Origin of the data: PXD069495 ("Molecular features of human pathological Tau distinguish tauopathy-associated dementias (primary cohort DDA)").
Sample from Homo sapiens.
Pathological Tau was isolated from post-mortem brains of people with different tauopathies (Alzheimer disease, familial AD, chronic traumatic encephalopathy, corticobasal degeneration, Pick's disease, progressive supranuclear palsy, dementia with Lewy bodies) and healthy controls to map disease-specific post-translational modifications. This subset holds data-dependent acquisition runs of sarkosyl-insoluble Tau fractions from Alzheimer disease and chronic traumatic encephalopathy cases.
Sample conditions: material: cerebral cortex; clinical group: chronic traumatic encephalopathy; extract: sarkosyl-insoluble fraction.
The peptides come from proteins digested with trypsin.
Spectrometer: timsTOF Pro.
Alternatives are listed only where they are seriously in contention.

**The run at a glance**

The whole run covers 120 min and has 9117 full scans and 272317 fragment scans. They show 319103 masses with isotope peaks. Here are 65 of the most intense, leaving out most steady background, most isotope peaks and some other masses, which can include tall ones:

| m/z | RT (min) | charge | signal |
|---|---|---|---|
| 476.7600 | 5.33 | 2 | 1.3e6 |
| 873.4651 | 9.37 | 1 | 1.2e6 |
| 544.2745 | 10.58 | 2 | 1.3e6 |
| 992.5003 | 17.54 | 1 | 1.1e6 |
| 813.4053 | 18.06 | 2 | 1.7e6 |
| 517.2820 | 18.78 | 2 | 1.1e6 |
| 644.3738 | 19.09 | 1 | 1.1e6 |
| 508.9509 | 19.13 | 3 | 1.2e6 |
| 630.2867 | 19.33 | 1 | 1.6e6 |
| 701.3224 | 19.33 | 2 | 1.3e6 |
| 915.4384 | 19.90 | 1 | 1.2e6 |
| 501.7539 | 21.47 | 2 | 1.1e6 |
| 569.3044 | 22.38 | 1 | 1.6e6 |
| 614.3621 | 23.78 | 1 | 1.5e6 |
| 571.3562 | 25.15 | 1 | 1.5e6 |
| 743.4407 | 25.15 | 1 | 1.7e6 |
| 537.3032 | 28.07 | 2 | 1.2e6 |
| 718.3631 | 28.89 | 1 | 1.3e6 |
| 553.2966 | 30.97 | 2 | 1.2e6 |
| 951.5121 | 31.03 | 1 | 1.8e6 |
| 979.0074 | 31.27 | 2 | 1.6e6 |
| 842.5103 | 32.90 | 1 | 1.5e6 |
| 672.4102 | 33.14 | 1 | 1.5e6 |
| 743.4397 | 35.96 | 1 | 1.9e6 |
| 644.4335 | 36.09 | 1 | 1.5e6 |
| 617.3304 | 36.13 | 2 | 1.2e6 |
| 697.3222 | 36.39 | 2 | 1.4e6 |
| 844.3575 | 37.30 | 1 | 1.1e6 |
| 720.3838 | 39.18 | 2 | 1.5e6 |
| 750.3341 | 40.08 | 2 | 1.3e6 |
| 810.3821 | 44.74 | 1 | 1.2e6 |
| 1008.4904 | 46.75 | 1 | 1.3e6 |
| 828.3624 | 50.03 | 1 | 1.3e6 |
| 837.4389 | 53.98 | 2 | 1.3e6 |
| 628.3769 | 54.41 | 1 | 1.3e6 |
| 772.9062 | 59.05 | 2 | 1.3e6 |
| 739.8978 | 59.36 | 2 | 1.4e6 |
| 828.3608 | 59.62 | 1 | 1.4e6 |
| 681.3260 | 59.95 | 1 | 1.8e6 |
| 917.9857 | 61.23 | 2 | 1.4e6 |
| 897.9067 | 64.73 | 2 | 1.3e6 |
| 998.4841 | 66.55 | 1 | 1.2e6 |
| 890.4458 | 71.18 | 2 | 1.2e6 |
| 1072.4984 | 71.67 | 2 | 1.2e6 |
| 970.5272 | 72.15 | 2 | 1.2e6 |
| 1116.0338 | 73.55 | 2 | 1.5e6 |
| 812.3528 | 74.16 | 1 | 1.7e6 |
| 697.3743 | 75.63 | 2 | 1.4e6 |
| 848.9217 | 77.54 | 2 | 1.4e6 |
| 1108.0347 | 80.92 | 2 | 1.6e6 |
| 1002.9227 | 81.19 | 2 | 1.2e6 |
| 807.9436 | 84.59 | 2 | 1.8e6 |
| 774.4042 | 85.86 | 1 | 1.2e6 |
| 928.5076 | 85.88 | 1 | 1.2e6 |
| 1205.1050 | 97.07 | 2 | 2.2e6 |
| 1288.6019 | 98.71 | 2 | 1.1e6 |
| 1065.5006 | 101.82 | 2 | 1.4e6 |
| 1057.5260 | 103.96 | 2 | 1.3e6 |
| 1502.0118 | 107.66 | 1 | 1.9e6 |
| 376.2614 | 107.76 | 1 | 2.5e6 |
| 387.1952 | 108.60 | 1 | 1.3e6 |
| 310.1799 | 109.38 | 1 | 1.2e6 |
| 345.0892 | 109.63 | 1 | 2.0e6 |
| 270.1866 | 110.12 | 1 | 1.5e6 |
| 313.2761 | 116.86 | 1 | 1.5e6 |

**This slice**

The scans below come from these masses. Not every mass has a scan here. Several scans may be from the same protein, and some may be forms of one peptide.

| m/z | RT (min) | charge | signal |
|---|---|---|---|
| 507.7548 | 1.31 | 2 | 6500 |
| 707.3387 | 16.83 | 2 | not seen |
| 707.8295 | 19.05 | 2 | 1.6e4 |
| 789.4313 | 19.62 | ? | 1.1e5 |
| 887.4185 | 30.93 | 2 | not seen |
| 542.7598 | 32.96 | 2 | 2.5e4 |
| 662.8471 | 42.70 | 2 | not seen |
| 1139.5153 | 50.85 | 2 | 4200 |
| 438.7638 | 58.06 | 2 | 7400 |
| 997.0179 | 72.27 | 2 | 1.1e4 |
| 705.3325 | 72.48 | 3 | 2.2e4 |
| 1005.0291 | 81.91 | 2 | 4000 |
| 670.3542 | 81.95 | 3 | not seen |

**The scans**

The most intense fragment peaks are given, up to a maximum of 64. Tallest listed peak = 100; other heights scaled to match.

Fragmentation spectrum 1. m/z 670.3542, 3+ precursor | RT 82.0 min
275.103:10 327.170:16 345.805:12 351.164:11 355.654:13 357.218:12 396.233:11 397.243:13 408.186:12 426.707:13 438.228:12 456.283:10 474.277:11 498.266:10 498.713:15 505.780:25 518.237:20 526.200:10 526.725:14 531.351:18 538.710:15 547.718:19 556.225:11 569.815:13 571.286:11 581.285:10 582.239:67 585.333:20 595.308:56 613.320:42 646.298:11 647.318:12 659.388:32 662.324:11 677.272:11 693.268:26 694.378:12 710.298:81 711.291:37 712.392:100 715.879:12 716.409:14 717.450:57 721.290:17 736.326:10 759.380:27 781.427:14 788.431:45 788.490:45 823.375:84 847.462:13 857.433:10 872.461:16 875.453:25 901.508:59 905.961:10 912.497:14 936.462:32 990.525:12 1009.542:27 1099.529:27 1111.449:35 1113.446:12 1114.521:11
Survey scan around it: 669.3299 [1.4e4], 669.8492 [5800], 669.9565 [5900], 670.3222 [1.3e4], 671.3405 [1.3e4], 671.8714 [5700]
Best candidate: VVPVSLSEVYLLQC(+71.04)NM(+15.99)K
Confidence in the match: 0.99
Protein: Protein TANC2 (TANC2, Q9HCD6)
Identified fragments: 823.38 (y6), 710.30 (y5), 582.24 (y4), 613.32 (int. PVSLSE), 936.46 (y7), 1099.53 (y8), 759.38 (y6-64), 693.27 (y5-17), 518.24 (y4-64), 355.65 (y5^2), 397.24 (int. PVSL), 408.19 (y3), 646.30 (y5-64), 857.43 (y14^2), 905.96 (y15^2)

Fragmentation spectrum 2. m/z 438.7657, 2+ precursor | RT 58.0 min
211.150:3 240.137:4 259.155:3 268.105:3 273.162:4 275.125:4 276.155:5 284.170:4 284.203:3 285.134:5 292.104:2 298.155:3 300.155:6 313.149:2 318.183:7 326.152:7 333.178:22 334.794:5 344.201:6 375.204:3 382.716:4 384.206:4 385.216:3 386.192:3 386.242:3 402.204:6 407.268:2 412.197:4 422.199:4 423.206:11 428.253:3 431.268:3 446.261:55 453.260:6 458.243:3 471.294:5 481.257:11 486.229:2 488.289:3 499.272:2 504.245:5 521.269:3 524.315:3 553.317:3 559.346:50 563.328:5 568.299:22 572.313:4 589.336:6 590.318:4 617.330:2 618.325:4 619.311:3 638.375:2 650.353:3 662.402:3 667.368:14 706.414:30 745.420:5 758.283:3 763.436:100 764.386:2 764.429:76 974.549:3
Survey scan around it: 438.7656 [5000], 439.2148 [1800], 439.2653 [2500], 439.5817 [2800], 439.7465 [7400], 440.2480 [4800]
Best candidate: LGFLLGEK
Confidence in the match: 0.99
Protein: Protein TANC2 (TANC2, Q9HCD6)
Identified fragments: 763.44 (y7), 446.26 (y4), 559.35 (y5), 706.41 (y6), 333.18 (y3), 318.18 (b3), 300.16 (int. LGE), 276.16 (y2), 745.42 (y7-18), 428.25 (y4-18), 431.27 (b4)

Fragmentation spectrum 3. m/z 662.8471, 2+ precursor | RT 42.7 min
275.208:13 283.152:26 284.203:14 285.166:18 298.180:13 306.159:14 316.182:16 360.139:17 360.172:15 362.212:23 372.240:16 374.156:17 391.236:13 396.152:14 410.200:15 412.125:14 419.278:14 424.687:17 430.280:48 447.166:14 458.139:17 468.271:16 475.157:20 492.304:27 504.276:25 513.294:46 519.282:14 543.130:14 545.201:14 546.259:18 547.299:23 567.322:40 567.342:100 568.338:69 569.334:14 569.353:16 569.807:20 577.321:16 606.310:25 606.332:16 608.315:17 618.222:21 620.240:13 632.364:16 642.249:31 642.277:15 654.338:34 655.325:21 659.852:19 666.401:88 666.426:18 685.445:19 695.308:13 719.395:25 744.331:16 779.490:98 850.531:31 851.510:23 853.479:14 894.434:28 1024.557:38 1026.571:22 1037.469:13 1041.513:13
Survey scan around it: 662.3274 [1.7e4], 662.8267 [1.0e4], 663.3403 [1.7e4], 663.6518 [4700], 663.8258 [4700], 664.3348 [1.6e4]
Best candidate: N(+0.98)GQC(+71.04)ALVHAALR
Confidence in the match: 0.75
Other candidates: NGQ(+0.98)C(+71.04)ALVHAALR (confidence 0.15)
The fragments leave the site open.
Protein: Protein TANC2 (TANC2, Q9HCD6)
Identified fragments for the first candidate: 567.34 (y5), 779.49 (y7), 666.40 (y6), 430.28 (y4), 1024.56 (y9), 654.34 (precursor-17^2), 850.53 (y8), 642.25 (b6-17), 504.28 (y9-17^2), 475.16 (b4), 458.14 (b4-17), 447.17 (a4), 1037.47 (b10)

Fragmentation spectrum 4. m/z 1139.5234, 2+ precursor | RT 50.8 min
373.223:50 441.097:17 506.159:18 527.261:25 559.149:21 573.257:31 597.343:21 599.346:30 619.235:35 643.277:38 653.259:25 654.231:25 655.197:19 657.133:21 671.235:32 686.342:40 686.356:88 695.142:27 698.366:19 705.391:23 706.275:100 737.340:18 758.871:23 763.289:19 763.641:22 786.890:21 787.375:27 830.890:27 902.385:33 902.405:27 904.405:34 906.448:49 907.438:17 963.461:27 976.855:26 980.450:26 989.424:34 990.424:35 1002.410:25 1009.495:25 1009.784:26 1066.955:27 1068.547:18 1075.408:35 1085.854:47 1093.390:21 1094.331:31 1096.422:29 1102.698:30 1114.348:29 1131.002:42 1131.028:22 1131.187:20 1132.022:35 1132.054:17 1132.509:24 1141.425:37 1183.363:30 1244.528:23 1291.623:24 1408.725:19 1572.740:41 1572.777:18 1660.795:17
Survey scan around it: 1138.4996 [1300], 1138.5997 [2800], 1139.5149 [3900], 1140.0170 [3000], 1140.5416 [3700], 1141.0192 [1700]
Best candidate: SC(+71.04)DELSPVSPTQGGYPSEPTR
Confidence in the match: 0.90
Protein: Protein TANC2 (TANC2, Q9HCD6)
Identified fragments: 706.28 (b6), 373.22 (y3), 906.45 (y8), 1131.00 (precursor-17^2), 686.34 (y6), 990.42 (b9 M+1), 619.24 (b5), 989.42 (b9), 902.39 (b8), 963.46 (y9), 786.89 (y15^2), 506.16 (b4), 1572.78 (y15)

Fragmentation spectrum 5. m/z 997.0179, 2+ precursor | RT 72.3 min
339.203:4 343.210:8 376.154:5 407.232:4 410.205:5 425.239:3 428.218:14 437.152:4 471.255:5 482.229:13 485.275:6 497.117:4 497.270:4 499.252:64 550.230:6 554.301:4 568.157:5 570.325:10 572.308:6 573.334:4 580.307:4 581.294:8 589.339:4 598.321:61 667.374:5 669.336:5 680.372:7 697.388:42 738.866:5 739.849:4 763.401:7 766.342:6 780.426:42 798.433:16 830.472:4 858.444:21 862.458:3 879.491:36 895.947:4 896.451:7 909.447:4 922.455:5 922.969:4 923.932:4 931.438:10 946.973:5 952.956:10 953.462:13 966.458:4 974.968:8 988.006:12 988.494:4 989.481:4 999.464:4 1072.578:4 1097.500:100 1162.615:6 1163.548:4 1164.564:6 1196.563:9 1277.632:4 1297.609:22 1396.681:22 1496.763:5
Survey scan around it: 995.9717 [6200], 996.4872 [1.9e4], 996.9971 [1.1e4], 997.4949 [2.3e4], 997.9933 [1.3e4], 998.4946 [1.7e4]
Best candidate: IYPGAISEGTIYC(+71.04)PIPAR via the M+1 peak
Confidence in the match: 0.25
Other candidates: NRQTNSVYGRHALPSHR (confidence 0.25)
More than one sequence is compatible with the scan.
Protein: Unconventional myosin-IXa (MYO9A, B2RTY4), if the peptide is right
Identified fragments for the first candidate: 858.44 (y16^2), 988.01 (precursor-17^2), 343.21 (y3), 572.31 (y10-18^2), 989.48 (b10)

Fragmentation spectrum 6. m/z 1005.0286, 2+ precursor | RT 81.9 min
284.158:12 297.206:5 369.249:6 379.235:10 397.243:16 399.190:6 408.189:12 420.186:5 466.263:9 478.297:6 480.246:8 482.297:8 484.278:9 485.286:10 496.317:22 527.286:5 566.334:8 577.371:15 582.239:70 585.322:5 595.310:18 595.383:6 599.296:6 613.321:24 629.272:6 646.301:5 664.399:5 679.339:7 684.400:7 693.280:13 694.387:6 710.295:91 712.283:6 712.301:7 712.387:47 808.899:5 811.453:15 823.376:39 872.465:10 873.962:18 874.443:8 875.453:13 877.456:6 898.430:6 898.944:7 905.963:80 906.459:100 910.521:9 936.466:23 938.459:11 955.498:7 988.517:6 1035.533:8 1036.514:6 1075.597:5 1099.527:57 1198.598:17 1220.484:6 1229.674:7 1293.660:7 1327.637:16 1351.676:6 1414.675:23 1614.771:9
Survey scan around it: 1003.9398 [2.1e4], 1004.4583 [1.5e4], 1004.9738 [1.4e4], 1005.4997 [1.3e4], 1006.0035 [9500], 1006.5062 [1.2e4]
Same neutral mass as scan 1, in a different charge state and at about the same time. The peaks in common include scan 1's y3, y4, y5, y6, y7, y8 and y15^2.
Best candidate: VVPVSLSEVYLLQC(+71.04)NM(+15.99)K
Confidence in the match: 0.99
Protein: Protein TANC2 (TANC2, Q9HCD6)
Identified fragments: 906.46 (y15^2 M+1), 710.30 (y5), 905.96 (y15^2), 582.24 (y4), 1099.53 (y8), 823.38 (y6), 613.32 (int. PVSLSE), 936.47 (y7), 1414.68 (y11), 873.96 (y15-64^2), 1198.60 (y9), 1327.64 (y10), 397.24 (int. PVSL), 811.45 (b8), 577.37 (b6-18), 693.28 (y5-17), 408.19 (y3), 284.16 (int. PVS), 872.47 (y7-64), 910.52 (b9), 484.28 (int. PVSLS), 1614.77 (y13), 1035.53 (y8-64), 482.30 (b5), 955.50 (y16^2), 595.38 (b6), 664.40 (b7-18), 646.30 (y5-64)

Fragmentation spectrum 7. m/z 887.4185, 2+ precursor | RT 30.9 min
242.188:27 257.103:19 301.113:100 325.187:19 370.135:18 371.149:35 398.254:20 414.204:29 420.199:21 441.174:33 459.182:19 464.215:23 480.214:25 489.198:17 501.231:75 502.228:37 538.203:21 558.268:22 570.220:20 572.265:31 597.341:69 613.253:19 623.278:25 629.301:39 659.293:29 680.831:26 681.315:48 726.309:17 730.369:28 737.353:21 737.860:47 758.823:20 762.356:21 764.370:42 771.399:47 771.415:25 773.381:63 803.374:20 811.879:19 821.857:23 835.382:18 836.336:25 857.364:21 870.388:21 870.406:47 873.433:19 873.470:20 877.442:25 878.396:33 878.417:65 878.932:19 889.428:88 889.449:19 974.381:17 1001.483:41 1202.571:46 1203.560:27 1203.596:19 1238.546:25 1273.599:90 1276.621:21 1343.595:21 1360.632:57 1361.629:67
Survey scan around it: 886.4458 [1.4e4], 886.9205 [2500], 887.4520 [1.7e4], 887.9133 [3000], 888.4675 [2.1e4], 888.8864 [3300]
Best candidate: DNALSASNETSSAEHLK
Confidence in the match: 0.98
Protein: Unconventional myosin-IXa (MYO9A, B2RTY4)
Identified fragments: 301.11 (b3), 1273.60 (y12), 501.23 (b5), 597.34 (y5), 1361.63 (y13 M+1), 878.42 (precursor-18^2), 1360.63 (y13), 771.40 (y7), 1202.57 (y11), 764.37 (y15-17^2), 1001.48 (y9), 572.27 (b6), 659.29 (b7), 414.20 (b4), 242.19 (y2-18), 680.83 (y13^2), 558.27 (y10^2), 1343.60 (y13-17), 737.35 (y14^2)

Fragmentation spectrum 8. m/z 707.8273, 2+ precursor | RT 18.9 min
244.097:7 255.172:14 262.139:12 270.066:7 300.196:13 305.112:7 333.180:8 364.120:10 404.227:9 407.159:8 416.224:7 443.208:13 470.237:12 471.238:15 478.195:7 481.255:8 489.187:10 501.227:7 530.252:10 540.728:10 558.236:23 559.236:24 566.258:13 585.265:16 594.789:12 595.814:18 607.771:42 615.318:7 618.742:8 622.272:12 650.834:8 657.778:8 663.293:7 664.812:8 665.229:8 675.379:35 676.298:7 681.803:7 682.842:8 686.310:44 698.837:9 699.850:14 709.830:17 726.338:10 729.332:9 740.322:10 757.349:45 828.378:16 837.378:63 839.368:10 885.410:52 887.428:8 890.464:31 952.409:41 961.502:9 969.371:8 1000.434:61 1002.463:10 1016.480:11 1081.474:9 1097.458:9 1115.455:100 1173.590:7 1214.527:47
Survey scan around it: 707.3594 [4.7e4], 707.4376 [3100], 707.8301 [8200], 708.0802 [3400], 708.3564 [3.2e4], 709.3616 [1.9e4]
Best candidate: SLVDN(+0.98)GAATDHADK
Confidence in the match: 0.99
Protein: Protein TANC2 (TANC2, Q9HCD6)
Identified fragments: 1115.46 (y11), 1000.43 (y10), 885.41 (y9), 1214.53 (y12), 757.35 (y7), 686.31 (y6), 607.77 (y12^2), 558.24 (y11^2), 585.27 (y5), 828.38 (y8), 300.20 (b3), 443.21 (y9^2), 470.24 (y4), 262.14 (y2), 740.32 (y7-17), 530.25 (b5), 1097.46 (y11-18), 729.33 (b8), 333.18 (y3)

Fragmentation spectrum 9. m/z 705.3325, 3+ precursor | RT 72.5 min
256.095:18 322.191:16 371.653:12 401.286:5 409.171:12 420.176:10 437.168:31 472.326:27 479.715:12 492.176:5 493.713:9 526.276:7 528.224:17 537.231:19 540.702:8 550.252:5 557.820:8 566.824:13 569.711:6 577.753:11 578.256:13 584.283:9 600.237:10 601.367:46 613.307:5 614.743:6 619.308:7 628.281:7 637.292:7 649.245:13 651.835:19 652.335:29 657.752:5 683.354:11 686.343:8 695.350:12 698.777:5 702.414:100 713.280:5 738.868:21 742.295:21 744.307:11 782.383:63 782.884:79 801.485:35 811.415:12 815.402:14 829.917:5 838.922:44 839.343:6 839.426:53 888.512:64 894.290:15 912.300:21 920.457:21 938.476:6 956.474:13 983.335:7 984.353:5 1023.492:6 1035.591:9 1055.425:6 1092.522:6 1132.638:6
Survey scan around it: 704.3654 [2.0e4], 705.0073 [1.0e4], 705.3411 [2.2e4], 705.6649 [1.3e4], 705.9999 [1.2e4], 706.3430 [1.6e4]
Best candidate: DSAYISSSPLGSHQVFDFR via the M+1 peak
Confidence in the match: 0.80
Protein: Protein TANC2 (TANC2, Q9HCD6), if the peptide is right
Identified fragments: 782.88 (y14^2 M+1), 782.38 (y14^2), 839.43 (y15^2 M+1), 838.92 (y15^2), 437.17 (b4), 652.34 (y11^2 M+1), 738.87 (y13^2), 920.46 (y16^2), 651.84 (y11^2), 256.10 (b3-18), 322.19 (y2), 811.42 (y6), 409.17 (a4), 695.35 (y12^2), 683.35 (y5), 584.28 (y4), 686.34 (y12-18^2), 1092.52 (y9), 550.25 (b5), 829.92 (y15-18^2)

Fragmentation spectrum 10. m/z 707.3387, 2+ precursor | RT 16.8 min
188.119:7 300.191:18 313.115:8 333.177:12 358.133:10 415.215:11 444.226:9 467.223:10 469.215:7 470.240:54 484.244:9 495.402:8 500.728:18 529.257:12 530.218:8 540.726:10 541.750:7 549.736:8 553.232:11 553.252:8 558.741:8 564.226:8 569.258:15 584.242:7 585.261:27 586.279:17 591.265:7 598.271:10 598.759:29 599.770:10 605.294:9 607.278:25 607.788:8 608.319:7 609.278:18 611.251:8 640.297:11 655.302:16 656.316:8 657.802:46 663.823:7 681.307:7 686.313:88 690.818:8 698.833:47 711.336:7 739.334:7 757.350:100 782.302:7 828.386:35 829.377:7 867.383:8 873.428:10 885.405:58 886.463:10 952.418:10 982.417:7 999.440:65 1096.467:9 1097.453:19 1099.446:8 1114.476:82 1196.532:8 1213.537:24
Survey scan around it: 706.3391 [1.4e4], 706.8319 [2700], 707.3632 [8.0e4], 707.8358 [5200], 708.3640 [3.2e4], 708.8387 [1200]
Compared with scan 8, this peptide measures about 0.98 Da lighter. Recurring here: scan 8's b3, y3, y4, y5, y6, y7, y8 and y9. Moved by the same mass, divided by the ion's charge: that scan's y10 to 999.44, y11 to 1114.48, y12 to 1213.54, y12^2 to 607.28.
Best candidate: SLVDNGAATDHADK
Confidence in the match: 0.99
Protein: Protein TANC2 (TANC2, Q9HCD6)
Identified fragments: 757.35 (y7), 686.31 (y6), 1114.48 (y11), 999.44 (y10), 885.41 (y9), 470.24 (y4), 698.83 (precursor-17^2), 828.39 (y8), 598.76 (y12-17^2), 585.26 (y5), 607.28 (y12^2), 1213.54 (y12), 1097.45 (y11-17), 300.19 (b3), 586.28 (b6), 655.30 (y13-17^2), 569.26 (b6-17), 333.18 (y3), 529.26 (b5), 415.22 (b4), 640.30 (b7-17), 598.27 (y12-18^2), 358.13 (int. DNGA), 1096.47 (y11-18), 1196.53 (y12-17), 867.38 (y9-18), 739.33 (y7-18), 711.34 (b8-17), 663.82 (y13^2), 982.42 (y10-17)

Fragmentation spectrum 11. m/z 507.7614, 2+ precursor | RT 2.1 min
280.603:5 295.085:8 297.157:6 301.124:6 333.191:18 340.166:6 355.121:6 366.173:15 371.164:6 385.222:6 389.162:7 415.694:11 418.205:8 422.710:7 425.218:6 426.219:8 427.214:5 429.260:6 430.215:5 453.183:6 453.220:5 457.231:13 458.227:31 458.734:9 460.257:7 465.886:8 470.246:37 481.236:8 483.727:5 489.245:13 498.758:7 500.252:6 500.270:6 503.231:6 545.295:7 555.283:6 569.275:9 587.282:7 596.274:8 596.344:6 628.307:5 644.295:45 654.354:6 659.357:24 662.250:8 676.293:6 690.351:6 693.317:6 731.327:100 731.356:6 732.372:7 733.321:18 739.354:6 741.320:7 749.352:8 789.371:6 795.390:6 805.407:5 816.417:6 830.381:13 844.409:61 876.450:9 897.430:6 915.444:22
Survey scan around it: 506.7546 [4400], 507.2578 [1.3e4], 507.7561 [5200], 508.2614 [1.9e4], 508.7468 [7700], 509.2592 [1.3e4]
Best candidate: VALSC(+71.04)HGTR
Confidence in the match: 0.99
Protein: Protein TANC2 (TANC2, Q9HCD6)
Identified fragments: 731.33 (y6), 844.41 (y7), 644.30 (y5), 470.25 (y4), 458.23 (y8^2), 915.44 (y8), 333.19 (y3), 366.17 (y6^2), 498.76 (precursor-18^2), 422.71 (y7^2), 739.35 (b7), 897.43 (y8-18), 453.22 (y4-17)

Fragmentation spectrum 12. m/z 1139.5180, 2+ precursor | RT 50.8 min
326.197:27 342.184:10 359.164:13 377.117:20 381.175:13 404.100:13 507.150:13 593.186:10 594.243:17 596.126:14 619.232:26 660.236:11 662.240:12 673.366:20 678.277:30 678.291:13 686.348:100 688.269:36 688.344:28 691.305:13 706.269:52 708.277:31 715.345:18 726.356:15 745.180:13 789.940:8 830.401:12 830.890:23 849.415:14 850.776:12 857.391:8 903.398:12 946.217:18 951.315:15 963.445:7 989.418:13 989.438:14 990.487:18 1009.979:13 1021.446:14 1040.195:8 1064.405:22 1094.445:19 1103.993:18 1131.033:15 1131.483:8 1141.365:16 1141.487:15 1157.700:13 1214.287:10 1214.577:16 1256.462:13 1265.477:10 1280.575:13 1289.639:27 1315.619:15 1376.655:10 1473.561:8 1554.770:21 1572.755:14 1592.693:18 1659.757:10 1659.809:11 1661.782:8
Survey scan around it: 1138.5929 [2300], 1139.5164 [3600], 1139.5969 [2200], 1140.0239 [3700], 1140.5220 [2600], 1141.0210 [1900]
The same precursor as scan 4 and at about the same time. Recurring here: scan 4's b5, b6, b9, y6, y9 and y15.
Best candidate: SC(+71.04)DELSPVSPTQGGYPSEPTR
Confidence in the match: 0.90
Protein: Protein TANC2 (TANC2, Q9HCD6)
Identified fragments: 686.35 (y6), 706.27 (b6), 688.27 (b6-18), 678.28 (a6), 619.23 (b5), 1554.77 (y15-18), 377.12 (b3), 1592.69 (b15), 849.42 (y7), 1572.76 (y15), 989.42 (b9), 830.40 (y16^2), 1659.81 (y16), 1376.66 (y13), 963.45 (y9)

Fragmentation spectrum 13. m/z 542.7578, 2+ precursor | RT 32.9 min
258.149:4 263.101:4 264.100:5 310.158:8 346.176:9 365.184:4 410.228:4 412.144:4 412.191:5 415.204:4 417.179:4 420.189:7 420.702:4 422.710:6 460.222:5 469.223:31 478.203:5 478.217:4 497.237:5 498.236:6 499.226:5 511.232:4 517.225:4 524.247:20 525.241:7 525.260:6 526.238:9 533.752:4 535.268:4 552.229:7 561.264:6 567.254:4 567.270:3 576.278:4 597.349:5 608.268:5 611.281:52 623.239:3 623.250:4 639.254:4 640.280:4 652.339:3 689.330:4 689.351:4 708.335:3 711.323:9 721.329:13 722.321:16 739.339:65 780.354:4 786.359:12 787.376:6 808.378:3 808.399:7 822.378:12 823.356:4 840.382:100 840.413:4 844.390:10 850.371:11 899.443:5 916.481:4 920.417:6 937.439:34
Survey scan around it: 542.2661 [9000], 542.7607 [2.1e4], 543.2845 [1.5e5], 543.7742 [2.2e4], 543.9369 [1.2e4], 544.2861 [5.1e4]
Best candidate: FPTQSSFDR
Confidence in the match: 0.99
Protein: Protein TANC2 (TANC2, Q9HCD6)
Identified fragments: 840.38 (y7), 739.34 (y6), 611.28 (y5), 937.44 (y8), 469.22 (y8^2), 524.25 (y4), 722.32 (y6-17), 721.33 (y6-18), 822.38 (y7-18), 346.18 (b3), 420.19 (y3-17), 920.42 (y8-17), 561.26 (b5), 460.22 (y8-18^2), 533.75 (precursor-18^2), 823.36 (y7-17), 263.10 (int. FD), 420.70 (y7^2)

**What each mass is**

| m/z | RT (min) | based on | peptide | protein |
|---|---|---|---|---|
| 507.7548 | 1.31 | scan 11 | VALSC(+71.04)HGTR | TANC2 |
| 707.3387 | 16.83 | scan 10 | SLVDNGAATDHADK | TANC2 |
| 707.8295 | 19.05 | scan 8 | SLVDN(+0.98)GAATDHADK | TANC2 |
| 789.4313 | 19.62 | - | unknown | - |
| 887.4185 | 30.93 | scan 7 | DNALSASNETSSAEHLK | MYO9A |
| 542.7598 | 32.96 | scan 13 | FPTQSSFDR | TANC2 |
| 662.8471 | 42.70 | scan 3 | N(+0.98)GQC(+71.04)ALVHAALR (site uncertain) | TANC2 |
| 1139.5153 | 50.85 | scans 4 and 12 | SC(+71.04)DELSPVSPTQGGYPSEPTR | TANC2 |
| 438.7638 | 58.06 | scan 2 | LGFLLGEK | TANC2 |
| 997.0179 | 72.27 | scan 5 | IYPGAISEGTIYC(+71.04)PIPAR via the M+1 peak (only a guess) | MYO9A, if the peptide is right |
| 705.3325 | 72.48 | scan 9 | DSAYISSSPLGSHQVFDFR via the M+1 peak (uncertain) | TANC2, if the peptide is right |
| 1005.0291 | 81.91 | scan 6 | VVPVSLSEVYLLQC(+71.04)NM(+15.99)K | TANC2 |
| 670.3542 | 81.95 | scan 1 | VVPVSLSEVYLLQC(+71.04)NM(+15.99)K | TANC2 |

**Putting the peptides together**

- Scans 1, 2, 3, 4, 6, 8, 10, 11, 12 and 13: 7 peptides of Protein TANC2 (TANC2, Q9HCD6). These scans cover residues 94-101, 384-392, 678-703, 950-961, 1151-1164 and 1819-1839 of its 1990 residues. Scan 9 may belong here too.